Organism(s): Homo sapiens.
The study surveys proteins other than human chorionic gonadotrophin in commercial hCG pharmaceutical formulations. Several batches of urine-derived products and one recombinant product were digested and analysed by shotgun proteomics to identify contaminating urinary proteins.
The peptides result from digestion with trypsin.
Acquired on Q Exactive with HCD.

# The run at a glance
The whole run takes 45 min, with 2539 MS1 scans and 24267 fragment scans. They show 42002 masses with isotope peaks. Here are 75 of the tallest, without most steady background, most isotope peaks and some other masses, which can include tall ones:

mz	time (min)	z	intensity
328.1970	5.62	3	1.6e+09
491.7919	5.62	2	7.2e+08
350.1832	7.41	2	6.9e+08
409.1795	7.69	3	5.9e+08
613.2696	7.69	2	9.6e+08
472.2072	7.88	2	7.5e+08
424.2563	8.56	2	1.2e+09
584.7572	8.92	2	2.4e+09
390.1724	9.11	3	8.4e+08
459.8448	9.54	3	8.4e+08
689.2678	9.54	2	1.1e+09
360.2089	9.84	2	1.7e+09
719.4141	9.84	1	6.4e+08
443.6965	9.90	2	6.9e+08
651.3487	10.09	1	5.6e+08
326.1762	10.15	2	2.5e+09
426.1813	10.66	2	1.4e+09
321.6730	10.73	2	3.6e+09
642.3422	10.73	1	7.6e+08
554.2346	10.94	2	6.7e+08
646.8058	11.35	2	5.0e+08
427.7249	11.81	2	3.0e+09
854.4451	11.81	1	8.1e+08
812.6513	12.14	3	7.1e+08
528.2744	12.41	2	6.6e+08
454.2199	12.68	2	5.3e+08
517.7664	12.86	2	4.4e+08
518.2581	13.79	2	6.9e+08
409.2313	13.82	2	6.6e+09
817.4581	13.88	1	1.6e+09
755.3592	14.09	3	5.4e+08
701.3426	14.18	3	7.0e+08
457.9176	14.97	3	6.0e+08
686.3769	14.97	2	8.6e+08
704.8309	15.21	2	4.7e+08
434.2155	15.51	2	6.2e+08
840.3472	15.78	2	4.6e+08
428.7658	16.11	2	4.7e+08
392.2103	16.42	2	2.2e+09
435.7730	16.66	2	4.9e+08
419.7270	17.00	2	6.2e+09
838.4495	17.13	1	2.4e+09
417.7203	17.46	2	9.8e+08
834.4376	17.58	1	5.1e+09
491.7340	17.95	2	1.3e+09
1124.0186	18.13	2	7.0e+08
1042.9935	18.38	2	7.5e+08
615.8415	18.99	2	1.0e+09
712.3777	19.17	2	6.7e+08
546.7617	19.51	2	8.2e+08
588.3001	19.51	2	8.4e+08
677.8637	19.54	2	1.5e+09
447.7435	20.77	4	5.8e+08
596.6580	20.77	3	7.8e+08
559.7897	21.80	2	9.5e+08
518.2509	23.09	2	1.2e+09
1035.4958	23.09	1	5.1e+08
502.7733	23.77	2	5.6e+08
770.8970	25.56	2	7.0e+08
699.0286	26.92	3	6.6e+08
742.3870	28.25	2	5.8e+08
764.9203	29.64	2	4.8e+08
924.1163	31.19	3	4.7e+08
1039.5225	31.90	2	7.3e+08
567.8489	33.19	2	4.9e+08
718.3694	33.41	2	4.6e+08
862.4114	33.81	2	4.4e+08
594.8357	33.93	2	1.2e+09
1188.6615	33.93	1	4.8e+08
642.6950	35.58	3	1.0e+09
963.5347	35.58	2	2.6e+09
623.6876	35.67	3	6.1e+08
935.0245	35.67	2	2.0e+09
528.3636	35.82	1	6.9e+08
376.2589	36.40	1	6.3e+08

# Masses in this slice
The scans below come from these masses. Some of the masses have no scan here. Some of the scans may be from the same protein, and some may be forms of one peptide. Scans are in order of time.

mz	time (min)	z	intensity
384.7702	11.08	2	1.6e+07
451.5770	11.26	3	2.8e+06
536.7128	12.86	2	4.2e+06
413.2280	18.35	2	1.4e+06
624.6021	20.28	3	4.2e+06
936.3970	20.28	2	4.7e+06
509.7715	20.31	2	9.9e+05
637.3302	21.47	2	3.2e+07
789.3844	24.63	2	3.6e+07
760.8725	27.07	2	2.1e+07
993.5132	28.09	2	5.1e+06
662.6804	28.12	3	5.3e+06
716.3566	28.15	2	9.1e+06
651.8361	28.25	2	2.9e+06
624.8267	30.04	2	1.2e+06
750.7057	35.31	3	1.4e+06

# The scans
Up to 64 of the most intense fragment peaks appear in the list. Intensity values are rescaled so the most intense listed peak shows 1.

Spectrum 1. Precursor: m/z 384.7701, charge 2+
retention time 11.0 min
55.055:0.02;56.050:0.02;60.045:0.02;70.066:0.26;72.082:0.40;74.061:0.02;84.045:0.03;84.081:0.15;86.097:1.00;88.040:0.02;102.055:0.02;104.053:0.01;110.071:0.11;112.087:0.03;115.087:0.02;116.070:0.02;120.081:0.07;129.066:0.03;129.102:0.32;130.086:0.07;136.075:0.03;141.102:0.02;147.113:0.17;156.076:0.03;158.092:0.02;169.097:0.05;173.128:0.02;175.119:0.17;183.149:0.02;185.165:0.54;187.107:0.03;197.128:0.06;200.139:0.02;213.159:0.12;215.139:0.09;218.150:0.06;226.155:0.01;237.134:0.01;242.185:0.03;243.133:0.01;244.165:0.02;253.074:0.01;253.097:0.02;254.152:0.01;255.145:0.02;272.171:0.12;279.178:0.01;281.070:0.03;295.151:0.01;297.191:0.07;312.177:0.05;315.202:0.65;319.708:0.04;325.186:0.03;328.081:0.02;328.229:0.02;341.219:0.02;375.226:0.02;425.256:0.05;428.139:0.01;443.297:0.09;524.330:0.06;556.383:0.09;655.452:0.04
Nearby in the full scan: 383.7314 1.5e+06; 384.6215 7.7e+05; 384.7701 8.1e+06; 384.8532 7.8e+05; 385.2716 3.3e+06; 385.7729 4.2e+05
Best candidate: LVIKPAK - 99%
Protein: Hepatitis A virus cellular receptor 2 (HAVCR2, Q8TDQ0)
Ions assigned: Imm-P at 70.066, Imm-V at 72.082, Imm-K-NH3 at 84.081, Imm-L/I at 86.097, y1-H2O at 129.102, y1-NH3 at 130.086, internal PA-CO at 141.102, y1 at 147.113, internal PA at 169.097, a2 at 185.165, y2-H2O at 200.139, b2 at 213.159, y2 at 218.150, internal KP at 226.155, internal IK at 242.185, y3-H2O at 297.191, y3 at 315.202, y6^2 at 328.229, y4 at 443.297, y5 at 556.383, y6 at 655.452

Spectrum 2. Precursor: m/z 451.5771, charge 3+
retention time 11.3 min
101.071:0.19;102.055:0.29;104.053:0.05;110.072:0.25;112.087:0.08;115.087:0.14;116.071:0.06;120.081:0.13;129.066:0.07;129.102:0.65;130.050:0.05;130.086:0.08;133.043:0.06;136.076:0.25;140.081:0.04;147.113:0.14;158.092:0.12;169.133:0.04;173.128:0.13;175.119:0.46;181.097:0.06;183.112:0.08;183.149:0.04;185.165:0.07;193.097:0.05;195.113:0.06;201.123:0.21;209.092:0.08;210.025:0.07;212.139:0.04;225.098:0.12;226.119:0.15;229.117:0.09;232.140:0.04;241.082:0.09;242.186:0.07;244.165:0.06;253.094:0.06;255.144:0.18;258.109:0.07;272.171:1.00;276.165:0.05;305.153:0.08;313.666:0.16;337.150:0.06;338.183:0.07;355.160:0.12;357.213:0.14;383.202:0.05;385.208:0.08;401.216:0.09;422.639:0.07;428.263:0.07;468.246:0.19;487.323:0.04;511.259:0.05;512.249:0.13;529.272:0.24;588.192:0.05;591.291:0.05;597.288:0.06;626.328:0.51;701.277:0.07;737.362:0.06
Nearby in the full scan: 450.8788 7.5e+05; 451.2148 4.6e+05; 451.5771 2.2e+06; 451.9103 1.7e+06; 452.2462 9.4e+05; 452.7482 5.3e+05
Best candidate: LKDLQEPQEPR - 98%
Protein: Guanylin (GUCA2A, Q02747)
Ions assigned: Imm-Q at 101.071, Imm-E at 102.055, Imm-R-NH3 at 112.087, y1-NH3 at 158.092, y1 at 175.119, internal DL-CO at 201.123, internal PQ at 226.119, internal DL at 229.117, b2 at 242.186, y2-NH3 at 255.144, internal QE at 258.109, y2 at 272.171, y5-NH3^2 at 305.153, y5^2 at 313.666, internal QEP-H2O at 337.150, internal QEP at 355.160, b3 at 357.213, y3-H2O at 383.202, y3 at 401.216, b8-NH3^2 at 468.246, y4-H2O at 511.259, y4-NH3 at 512.249, y4 at 529.272, y5 at 626.328, y6-H2O at 737.362

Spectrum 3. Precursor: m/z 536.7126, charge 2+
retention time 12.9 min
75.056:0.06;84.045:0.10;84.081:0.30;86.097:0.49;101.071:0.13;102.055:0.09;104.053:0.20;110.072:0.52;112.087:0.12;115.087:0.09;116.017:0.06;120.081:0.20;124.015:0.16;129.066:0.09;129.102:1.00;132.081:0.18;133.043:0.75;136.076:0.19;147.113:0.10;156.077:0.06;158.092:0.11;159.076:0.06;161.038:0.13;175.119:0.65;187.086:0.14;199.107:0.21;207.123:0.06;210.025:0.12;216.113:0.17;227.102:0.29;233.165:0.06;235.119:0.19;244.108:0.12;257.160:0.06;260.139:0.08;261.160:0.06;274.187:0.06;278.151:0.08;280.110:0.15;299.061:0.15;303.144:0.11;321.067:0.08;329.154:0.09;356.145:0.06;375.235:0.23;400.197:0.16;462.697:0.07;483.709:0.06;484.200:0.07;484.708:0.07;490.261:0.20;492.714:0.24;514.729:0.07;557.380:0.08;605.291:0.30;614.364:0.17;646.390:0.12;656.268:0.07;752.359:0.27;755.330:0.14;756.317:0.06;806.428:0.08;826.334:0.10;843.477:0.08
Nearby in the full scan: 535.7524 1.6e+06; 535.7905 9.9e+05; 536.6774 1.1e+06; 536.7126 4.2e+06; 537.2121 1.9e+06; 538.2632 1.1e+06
Best candidate: C[+57.0215]C[+57.0215]FDDTVR - 99%
Protein: Trefoil factor 1 (TFF1, P04155)
Ions assigned: Imm-R-NH3 at 112.087, Imm-F at 120.081, a1 at 133.043, y1-NH3 at 158.092, y1 at 175.119, y2-NH3 at 257.160, y2 at 274.187, y5^2 at 303.144, b2 at 321.067, y3 at 375.235, y4 at 490.261, y5 at 605.291, y6 at 752.359

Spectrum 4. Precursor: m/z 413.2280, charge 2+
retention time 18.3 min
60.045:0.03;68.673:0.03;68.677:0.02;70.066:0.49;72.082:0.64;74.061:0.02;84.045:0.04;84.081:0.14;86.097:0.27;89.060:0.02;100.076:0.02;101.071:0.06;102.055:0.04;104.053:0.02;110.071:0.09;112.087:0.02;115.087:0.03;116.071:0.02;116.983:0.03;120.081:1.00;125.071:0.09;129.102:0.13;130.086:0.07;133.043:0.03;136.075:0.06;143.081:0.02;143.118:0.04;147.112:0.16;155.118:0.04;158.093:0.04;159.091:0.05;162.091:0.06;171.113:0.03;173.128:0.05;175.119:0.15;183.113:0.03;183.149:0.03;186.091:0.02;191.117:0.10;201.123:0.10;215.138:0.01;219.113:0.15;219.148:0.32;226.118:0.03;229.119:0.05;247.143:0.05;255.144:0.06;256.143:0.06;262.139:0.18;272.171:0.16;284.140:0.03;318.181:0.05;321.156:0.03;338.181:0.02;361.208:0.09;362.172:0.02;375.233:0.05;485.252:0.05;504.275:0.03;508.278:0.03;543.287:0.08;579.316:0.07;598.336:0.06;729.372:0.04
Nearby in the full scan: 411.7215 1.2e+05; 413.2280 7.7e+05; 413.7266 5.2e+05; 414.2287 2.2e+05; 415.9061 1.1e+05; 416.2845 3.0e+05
Best candidate: FVAFVDK - 75%
Protein: Albumin (ALB, P02769, Bos taurus), a common contaminant, if the peptide is right
Ions assigned: Imm-V at 72.082, Imm-K-NH3 at 84.081, Imm-F at 120.081, y1-H2O at 129.102, y1-NH3 at 130.086, internal VA-CO at 143.118, y1 at 147.112, internal VA at 171.113, internal AF-CO at 191.117, internal AF at 219.113, a2 at 219.148, b2 at 247.143, y2 at 262.139, b3 at 318.181, y3 at 361.208, internal FVD at 362.172, y4 at 508.278, y5 at 579.316

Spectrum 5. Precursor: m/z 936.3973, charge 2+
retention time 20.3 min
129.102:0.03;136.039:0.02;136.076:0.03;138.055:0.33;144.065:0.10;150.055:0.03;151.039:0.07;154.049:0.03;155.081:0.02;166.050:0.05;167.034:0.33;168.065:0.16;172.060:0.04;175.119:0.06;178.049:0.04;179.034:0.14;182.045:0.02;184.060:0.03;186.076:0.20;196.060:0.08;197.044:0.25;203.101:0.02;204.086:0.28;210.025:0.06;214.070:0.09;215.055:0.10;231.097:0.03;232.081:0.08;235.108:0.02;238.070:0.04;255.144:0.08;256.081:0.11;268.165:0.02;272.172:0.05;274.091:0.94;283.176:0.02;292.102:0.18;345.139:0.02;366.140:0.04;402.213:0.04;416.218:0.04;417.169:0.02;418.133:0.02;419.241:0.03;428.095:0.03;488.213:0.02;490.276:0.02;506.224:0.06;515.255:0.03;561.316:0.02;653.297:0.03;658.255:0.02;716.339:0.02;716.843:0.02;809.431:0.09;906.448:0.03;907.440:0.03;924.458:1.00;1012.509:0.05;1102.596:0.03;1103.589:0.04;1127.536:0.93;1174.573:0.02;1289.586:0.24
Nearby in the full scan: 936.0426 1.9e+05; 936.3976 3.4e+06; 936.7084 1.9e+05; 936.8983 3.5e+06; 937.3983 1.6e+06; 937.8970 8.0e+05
Best candidate: DFT[+947.3230]AAFPR - 90%
Protein: Hepatitis A virus cellular receptor 2 (HAVCR2, Q8TDQ0)
Ions assigned: HexNAc fragment at 138.055, HexNAc fragment at 144.065, HexNAc-2H2O at 168.065, y1 at 175.119, HexNAc-H2O at 186.076, HexNAc at 204.086, a2 at 235.108, y2-NH3 at 255.144, y2 at 272.172, NeuAc-H2O at 274.091, NeuAc at 292.102, HexHexNAc at 366.140, y3-NH3 at 402.213, y3 at 419.241, b5-H2O at 488.213, y4 at 490.276, b5 at 506.224, y5 at 561.316, b6 at 653.297, y7 at 809.431, Y0 at 924.458, Y1 at 1127.536

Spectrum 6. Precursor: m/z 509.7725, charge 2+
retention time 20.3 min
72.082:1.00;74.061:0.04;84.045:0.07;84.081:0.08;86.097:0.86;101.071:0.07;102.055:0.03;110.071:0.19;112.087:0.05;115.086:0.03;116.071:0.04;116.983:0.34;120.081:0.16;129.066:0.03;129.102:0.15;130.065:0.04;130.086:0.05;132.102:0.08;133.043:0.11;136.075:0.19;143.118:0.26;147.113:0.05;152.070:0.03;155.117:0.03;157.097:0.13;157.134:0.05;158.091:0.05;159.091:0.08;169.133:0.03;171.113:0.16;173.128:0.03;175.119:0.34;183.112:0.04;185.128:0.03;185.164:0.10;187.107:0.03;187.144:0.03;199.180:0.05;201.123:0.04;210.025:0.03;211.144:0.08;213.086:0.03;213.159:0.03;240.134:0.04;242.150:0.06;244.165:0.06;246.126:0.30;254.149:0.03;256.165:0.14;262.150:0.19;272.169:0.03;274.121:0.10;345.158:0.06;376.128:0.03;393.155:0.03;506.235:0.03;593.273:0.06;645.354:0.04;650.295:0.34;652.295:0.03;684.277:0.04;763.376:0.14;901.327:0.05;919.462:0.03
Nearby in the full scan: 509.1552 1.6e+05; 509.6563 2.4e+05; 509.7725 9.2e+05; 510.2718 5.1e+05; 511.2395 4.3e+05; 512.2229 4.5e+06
Best candidate: VGVIGSICDR - 99%
Protein: Multiple epidermal growth factor-like domains protein 9 (MEGF9, Q9H1U4)
Ions assigned: Imm-V at 72.082, Imm-L/I at 86.097, Imm-R-NH3 at 112.087, a2 at 129.102, internal IG-CO at 143.118, b2 at 157.097, y1-NH3 at 158.091, internal IG at 171.113, internal SI-CO at 173.128, y1 at 175.119, internal SI-H2O at 183.112, internal VI-CO at 185.164, internal SI at 201.123, internal VI at 213.159, b3 at 256.165, y3-NH3 at 376.128, y3 at 393.155, y4 at 506.235, y5 at 593.273, y6 at 650.295, y7 at 763.376, y9 at 919.462

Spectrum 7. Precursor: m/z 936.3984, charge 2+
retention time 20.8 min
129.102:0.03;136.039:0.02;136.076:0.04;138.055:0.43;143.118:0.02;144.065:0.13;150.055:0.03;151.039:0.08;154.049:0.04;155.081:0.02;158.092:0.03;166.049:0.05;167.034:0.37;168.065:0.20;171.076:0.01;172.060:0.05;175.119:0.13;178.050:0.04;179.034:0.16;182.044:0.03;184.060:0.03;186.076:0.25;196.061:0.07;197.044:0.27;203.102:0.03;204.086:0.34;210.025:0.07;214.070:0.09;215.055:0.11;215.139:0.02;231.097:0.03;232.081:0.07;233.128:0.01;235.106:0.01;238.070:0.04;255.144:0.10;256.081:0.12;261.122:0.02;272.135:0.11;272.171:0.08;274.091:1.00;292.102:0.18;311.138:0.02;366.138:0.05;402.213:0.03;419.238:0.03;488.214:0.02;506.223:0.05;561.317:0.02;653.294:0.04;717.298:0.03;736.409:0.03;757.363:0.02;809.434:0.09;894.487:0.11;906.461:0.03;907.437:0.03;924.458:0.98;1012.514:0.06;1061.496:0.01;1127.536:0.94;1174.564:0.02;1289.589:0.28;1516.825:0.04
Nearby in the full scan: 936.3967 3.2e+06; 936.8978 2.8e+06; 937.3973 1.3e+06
Best candidate: DFT[+947.3230]AAFPR - 90%
Protein: Hepatitis A virus cellular receptor 2 (HAVCR2, Q8TDQ0)
Ions assigned: HexNAc fragment at 138.055, HexNAc fragment at 144.065, y1-NH3 at 158.092, HexNAc-2H2O at 168.065, y1 at 175.119, HexNAc-H2O at 186.076, HexNAc at 204.086, a2 at 235.106, y2-NH3 at 255.144, y2 at 272.171, NeuAc-H2O at 274.091, NeuAc at 292.102, HexHexNAc at 366.138, y3-NH3 at 402.213, y3 at 419.238, b5-H2O at 488.214, b5 at 506.223, y5 at 561.317, b6 at 653.294, y7 at 809.434, Y0 at 924.458, Y1 at 1127.536

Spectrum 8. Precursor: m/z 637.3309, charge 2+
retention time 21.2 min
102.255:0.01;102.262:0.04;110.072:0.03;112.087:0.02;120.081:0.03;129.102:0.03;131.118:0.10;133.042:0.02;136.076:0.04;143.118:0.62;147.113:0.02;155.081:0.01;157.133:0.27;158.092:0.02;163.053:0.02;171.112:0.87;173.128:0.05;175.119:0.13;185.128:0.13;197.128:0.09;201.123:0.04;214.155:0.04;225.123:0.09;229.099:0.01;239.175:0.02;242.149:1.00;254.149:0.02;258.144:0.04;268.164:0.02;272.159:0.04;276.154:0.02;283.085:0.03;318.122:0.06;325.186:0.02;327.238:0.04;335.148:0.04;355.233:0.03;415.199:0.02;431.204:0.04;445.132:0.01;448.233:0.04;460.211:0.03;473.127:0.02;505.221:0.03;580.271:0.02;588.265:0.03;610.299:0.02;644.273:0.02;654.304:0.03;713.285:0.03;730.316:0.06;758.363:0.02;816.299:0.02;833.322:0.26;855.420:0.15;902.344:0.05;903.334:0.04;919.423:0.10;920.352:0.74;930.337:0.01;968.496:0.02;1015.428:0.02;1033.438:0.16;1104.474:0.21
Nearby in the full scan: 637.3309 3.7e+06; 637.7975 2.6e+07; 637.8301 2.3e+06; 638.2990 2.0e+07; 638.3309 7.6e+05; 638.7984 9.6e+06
Best candidate: IQIPGIM[+15.9949]NDEK - 95%
Protein: Hepatitis A virus cellular receptor 2 (HAVCR2, Q8TDQ0)
Ions assigned: y1-H2O at 129.102, y1 at 147.113, a2 at 214.155, b2-NH3 at 225.123, b2 at 242.149, y2-H2O at 258.144, internal IPG at 268.164, y2 at 276.154, y5-NH3^2 at 318.122, a3 at 327.238, b3 at 355.233, internal PGIM[+15.9949] at 415.199, y8^2 at 460.211, y4 at 505.221, y5-CH4SO at 588.265, internal PGIM[+15.9949]ND at 644.273, y7-CH4SO at 758.363, y8-CH4SO at 855.420, y8 at 919.423, y9-CH4SO at 968.496

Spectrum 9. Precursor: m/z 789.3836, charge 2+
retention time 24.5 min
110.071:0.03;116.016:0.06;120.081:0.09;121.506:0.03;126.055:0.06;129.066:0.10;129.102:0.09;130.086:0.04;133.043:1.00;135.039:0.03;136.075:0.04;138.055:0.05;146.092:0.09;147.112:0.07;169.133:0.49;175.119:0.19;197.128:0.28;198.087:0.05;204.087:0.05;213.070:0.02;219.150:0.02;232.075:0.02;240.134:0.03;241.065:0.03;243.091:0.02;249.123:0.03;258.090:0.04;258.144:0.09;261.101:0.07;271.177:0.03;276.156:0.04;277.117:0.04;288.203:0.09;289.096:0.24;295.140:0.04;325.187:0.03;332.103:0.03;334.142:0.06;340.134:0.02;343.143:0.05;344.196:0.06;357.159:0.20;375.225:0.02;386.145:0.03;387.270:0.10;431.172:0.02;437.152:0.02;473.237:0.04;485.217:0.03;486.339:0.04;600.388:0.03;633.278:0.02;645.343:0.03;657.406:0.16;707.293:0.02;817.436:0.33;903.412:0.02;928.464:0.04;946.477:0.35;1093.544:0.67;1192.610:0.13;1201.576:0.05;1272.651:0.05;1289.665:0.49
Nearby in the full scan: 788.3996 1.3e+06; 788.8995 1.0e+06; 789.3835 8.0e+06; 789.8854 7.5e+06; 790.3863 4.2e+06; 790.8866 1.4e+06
Best candidate: GAC[+57.0215]PVFEC[+57.0215]GNVVLR - 99%
Protein: Hepatitis A virus cellular receptor 2 (HAVCR2, Q8TDQ0)
Ions assigned: Imm-F at 120.081, b2 at 129.066, Imm-C(cam) at 133.043, internal PV-CO at 169.133, y1 at 175.119, internal PV at 197.128, internal AC[+57.0215] at 232.075, internal FE-CO at 249.123, internal C[+57.0215]P at 258.090, a3 at 261.101, y2-NH3 at 271.177, internal FE at 277.117, y2 at 288.203, b3 at 289.096, internal C[+57.0215]GN at 332.103, internal PVF at 344.196, internal C[+57.0215]PV at 357.159, b4 at 386.145, y3 at 387.270, internal C[+57.0215]GNV at 431.172, internal PVFE at 473.237, b5 at 485.217, y4 at 486.339, y5 at 600.388, y6 at 657.406, y7 at 817.436, y8-H2O at 928.464, y8 at 946.477, y9 at 1093.544, y10 at 1192.610, y11-NH3 at 1272.651, y11 at 1289.665

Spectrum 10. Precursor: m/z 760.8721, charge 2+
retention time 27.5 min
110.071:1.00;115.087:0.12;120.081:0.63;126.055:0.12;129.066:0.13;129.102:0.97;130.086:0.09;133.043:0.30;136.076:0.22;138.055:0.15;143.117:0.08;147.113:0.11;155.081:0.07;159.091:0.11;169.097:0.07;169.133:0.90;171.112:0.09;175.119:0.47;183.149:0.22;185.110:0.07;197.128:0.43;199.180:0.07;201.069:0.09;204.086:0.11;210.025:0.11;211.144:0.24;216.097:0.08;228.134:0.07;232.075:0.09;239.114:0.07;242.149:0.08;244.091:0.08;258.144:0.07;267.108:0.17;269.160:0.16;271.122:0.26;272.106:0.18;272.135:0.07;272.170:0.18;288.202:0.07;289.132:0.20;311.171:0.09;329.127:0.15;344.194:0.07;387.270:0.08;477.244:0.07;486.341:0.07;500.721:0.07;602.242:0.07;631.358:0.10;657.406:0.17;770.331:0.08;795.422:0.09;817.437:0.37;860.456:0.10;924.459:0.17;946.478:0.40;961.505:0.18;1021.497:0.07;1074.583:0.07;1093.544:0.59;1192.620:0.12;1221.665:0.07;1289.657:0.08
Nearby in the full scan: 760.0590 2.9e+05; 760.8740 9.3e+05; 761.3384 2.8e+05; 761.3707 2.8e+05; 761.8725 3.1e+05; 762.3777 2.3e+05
Against scan 9, this peptide measures about 57.02 Da lighter. The peaks in common include scan 9's y3, y4, y6, y7, y8, y9, y10 and y11. Shifted by that mass: scan 9's b3 to 232.075 (b2 here), b4 to 329.127 (b3 here).
Best candidate: AC[+57.0215]PVFEC[+57.0215]GNVVLR - 99%
Protein: Hepatitis A virus cellular receptor 2 (HAVCR2, Q8TDQ0)
Ions assigned: Imm-F at 120.081, Imm-C(cam) at 133.043, y1 at 175.119, b2 at 232.075, y2 at 288.202, b3 at 329.127, internal PVF at 344.194, y3 at 387.270, y4 at 486.341, y6 at 657.406, y7 at 817.437, y8 at 946.478, y9 at 1093.544, y10 at 1192.620, y11 at 1289.657

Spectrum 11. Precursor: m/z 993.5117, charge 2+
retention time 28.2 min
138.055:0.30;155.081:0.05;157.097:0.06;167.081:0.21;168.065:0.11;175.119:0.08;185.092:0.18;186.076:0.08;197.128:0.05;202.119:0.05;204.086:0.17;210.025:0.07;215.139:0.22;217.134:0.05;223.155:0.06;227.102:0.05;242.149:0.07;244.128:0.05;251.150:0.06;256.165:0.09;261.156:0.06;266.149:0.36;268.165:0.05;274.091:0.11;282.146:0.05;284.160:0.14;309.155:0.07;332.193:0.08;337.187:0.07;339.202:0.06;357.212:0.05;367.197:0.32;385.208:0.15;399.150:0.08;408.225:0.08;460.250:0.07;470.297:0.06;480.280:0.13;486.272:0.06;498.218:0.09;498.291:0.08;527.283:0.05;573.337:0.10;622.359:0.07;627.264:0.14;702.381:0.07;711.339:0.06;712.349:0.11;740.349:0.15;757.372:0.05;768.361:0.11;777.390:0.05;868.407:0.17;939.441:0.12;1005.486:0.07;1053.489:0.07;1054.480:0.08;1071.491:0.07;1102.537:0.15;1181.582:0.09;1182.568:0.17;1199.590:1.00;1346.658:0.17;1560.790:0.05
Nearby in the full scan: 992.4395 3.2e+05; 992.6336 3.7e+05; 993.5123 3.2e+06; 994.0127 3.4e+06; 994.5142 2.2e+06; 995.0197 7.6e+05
Best candidate: AAPSVTLFPPSSEELQANK - 99%
Protein: Immunoglobulin lambda constant 2 (IGLC2, P0DOY2) (or a close relative)
Ions assigned: y2-NH3 at 244.128, y2 at 261.156, internal PSV-H2O at 266.149, internal PPS at 282.146, internal PSV at 284.160, b4-H2O at 309.155, y3 at 332.193, internal PSVT at 385.208, b5-H2O at 408.225, y4 at 460.250, internal PPSSE at 498.218, internal PSVTL at 498.291, b6 at 527.283, y5 at 573.337, b7-H2O at 622.359, internal PPSSEE at 627.264, y6 at 702.381, y9 at 1005.486, y10 at 1102.537, y11-H2O at 1181.582, y11-NH3 at 1182.568, y11 at 1199.590, y12 at 1346.658, y14 at 1560.790

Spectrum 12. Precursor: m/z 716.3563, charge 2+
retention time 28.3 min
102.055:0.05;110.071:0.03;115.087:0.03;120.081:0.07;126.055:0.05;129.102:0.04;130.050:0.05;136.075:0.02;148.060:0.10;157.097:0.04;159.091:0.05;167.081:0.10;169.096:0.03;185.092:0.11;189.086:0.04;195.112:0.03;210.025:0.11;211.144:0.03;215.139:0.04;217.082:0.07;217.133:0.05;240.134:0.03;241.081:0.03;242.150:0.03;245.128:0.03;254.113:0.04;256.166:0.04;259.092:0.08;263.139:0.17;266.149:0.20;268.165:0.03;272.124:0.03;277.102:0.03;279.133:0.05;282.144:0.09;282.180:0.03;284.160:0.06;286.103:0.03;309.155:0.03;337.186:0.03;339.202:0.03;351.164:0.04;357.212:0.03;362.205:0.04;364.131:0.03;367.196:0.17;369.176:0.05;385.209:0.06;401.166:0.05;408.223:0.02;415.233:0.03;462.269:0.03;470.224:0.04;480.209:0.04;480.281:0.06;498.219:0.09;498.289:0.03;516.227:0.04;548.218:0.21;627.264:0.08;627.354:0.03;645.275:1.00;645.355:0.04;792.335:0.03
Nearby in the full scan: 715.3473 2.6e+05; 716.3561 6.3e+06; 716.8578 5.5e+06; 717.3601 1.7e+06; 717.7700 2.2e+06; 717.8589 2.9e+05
Compared with scan 11, this peptide measures about 554.31 Da lighter. Shifted by that mass: that scan's y10 to 548.218 (y5 here), y11 to 645.275 (y6 here), y12 to 792.335 (y7 here).
Best candidate: AAPSVTLFPPSSEE - 99%
Protein: Immunoglobulin lambda constant 2 (IGLC2, P0DOY2) (or a close relative)
Ions assigned: Imm-E at 102.055, a2 at 115.087, Imm-F at 120.081, y1-H2O at 130.050, y1 at 148.060, b3 at 240.134, internal PSS-H2O at 254.113, y2-H2O at 259.092, internal PSV-H2O at 266.149, internal PSS at 272.124, y2 at 277.102, internal PPS at 282.144, internal PSV at 284.160, b4-H2O at 309.155, internal TLF at 362.205, y3 at 364.131, internal PPSS at 369.176, internal PSVT at 385.209, internal PSSE at 401.166, b5-H2O at 408.223, internal PPSSE at 498.219, internal PSVTL at 498.289, y5 at 548.218, y6-H2O at 627.264, y6 at 645.275, internal PSVTLF at 645.355, y7 at 792.335

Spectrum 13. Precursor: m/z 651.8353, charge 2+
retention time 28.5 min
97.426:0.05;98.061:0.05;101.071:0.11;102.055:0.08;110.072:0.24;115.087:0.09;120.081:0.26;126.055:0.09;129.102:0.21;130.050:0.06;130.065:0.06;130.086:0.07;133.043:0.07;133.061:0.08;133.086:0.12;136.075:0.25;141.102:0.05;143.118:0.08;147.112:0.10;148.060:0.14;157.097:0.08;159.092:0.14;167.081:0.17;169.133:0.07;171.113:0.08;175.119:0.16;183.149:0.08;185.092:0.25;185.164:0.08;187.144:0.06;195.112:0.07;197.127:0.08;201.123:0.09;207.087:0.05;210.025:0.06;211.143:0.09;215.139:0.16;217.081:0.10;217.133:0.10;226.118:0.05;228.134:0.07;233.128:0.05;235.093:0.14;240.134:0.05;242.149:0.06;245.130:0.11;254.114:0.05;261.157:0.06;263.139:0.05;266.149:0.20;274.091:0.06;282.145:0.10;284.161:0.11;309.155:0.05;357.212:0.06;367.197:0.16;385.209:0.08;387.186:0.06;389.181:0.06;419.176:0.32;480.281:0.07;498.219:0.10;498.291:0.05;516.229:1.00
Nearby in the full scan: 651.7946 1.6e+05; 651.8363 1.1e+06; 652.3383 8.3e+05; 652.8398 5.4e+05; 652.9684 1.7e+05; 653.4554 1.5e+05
Against scan 12, this peptide measures about 129.04 Da lighter. Shared peaks include scan 12's b3 and y1. Moved by the same mass: that scan's y3 to 235.093 (y2 here), y5 to 419.176 (y4 here), y6 to 516.229 (y5 here).
Best candidate: AAPSVTLFPPSSE - 80%
Protein: Immunoglobulin lambda constant 2 (IGLC2, P0DOY2) (or a close relative), if the peptide is right
Ions assigned: Imm-E at 102.055, a2 at 115.087, Imm-F at 120.081, y1-H2O at 130.050, y1 at 148.060, y2-H2O at 217.081, y2 at 235.093, b3 at 240.134, internal PSV-H2O at 266.149, internal PPS at 282.145, internal PSV at 284.161, b4-H2O at 309.155, internal PSVT at 385.209, y4 at 419.176, y5-H2O at 498.219, internal PSVTL at 498.291, y5 at 516.229

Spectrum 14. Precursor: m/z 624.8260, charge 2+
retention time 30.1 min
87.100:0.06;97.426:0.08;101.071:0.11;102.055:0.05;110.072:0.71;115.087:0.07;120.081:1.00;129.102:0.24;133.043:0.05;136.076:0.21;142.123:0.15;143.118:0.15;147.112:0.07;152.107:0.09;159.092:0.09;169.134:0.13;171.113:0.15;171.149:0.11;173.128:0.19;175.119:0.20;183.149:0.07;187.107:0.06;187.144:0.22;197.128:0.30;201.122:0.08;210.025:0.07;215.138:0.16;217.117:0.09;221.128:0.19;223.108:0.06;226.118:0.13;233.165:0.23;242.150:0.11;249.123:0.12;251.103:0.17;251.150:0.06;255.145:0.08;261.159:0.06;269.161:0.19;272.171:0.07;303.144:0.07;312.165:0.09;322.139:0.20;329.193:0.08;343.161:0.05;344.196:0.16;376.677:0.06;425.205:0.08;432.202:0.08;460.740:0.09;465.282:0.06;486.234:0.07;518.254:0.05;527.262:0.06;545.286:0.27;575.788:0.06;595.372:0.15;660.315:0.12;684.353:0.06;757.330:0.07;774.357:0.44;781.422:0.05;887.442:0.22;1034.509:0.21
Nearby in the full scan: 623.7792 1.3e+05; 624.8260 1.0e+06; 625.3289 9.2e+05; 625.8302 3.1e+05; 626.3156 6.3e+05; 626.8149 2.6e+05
Best candidate: LTFINDLCGPR - 99%
Protein: Extracellular matrix protein 1 (ECM1, Q16610)
Ions assigned: Imm-F at 120.081, y1 at 175.119, a2 at 187.144, b2-H2O at 197.128, b2 at 215.138, internal TF-CO at 221.128, internal FI-CO at 233.165, internal TF at 249.123, y2-NH3 at 255.145, internal FI at 261.159, y2 at 272.171, y3-NH3 at 312.165, y3 at 329.193, internal IND at 343.161, b3-H2O at 344.196, y4 at 432.202, y5 at 545.286, y6 at 660.315, y7-NH3 at 757.330, y7 at 774.357, y8 at 887.442, y9 at 1034.509

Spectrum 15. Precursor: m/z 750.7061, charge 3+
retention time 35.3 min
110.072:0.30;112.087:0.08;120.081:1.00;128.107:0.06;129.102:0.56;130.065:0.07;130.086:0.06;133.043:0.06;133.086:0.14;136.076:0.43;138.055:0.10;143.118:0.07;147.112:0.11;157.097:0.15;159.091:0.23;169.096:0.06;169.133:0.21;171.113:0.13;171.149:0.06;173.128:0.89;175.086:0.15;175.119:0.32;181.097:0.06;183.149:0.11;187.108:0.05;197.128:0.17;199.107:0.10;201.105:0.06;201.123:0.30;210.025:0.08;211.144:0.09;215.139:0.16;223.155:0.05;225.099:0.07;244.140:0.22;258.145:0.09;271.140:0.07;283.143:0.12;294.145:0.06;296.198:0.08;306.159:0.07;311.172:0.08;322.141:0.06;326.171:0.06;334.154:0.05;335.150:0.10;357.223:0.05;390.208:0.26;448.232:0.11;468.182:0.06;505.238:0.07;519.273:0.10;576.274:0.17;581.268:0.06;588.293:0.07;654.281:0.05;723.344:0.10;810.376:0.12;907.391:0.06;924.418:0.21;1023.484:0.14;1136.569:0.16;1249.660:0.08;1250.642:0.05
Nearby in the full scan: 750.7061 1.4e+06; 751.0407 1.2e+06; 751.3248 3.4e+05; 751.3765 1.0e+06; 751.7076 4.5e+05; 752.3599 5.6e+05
Best candidate: SLFWENSHLLVNSFADNTR - 99%
Protein: ADP-ribosyl cyclase/cyclic ADP-ribose hydrolase 2 (BST1, Q10588)
Ions assigned: Imm-H at 110.072, Imm-R-NH3 at 112.087, Imm-F at 120.081, Imm-W at 159.091, a2 at 173.128, y1 at 175.119, b2 at 201.123, internal SH at 225.099, internal FW-CO at 306.159, internal FW at 334.154, y3 at 390.208, internal ENSH at 468.182, y4 at 505.238, y5 at 576.274, y6 at 723.344, y7 at 810.376, y8-NH3 at 907.391, y8 at 924.418, y9 at 1023.484, y10 at 1136.569, y11 at 1249.660

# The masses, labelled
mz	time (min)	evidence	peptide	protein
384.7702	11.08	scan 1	LVIKPAK	HAVCR2
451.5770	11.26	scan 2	LKDLQEPQEPR	GUCA2A
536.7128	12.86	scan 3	C[+57.0215]C[+57.0215]FDDTVR	TFF1
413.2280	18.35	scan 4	FVAFVDK (uncertain)	ALB of Bos taurus, a contaminant, if the peptide is right
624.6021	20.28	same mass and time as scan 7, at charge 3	DFT[+947.3230]AAFPR	HAVCR2
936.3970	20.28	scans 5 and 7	DFT[+947.3230]AAFPR	HAVCR2
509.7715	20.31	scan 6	VGVIGSICDR	MEGF9
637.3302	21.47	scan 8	IQIPGIM[+15.9949]NDEK	HAVCR2
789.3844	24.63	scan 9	GAC[+57.0215]PVFEC[+57.0215]GNVVLR	HAVCR2
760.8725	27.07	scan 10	AC[+57.0215]PVFEC[+57.0215]GNVVLR	HAVCR2
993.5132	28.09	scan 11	AAPSVTLFPPSSEELQANK	IGLC2 (or a close relative)
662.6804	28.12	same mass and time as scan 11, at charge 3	AAPSVTLFPPSSEELQANK	IGLC2 (or a close relative)
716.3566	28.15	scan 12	AAPSVTLFPPSSEE	IGLC2 (or a close relative)
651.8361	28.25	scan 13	AAPSVTLFPPSSE (uncertain)	IGLC2 (or a close relative), if the peptide is right
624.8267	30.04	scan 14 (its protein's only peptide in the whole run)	LTFINDLCGPR	ECM1 (rests on one peptide)
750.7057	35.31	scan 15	SLFWENSHLLVNSFADNTR	BST1

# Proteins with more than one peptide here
- Scans 1, 5, 7, 8, 9 and 10: 5 peptides of Hepatitis A virus cellular receptor 2 (HAVCR2, Q8TDQ0). These scans cover residues 56-69, 112-122, 127-133 and 143-150 of its 301 residues.
- Scans 11 and 12: 2 peptides of Immunoglobulin lambda constant 2 (IGLC2, P0DOY2). These scans cover residues 5-23 of its 106 residues. Each could also come from a close relative. Scan 13 may belong here too.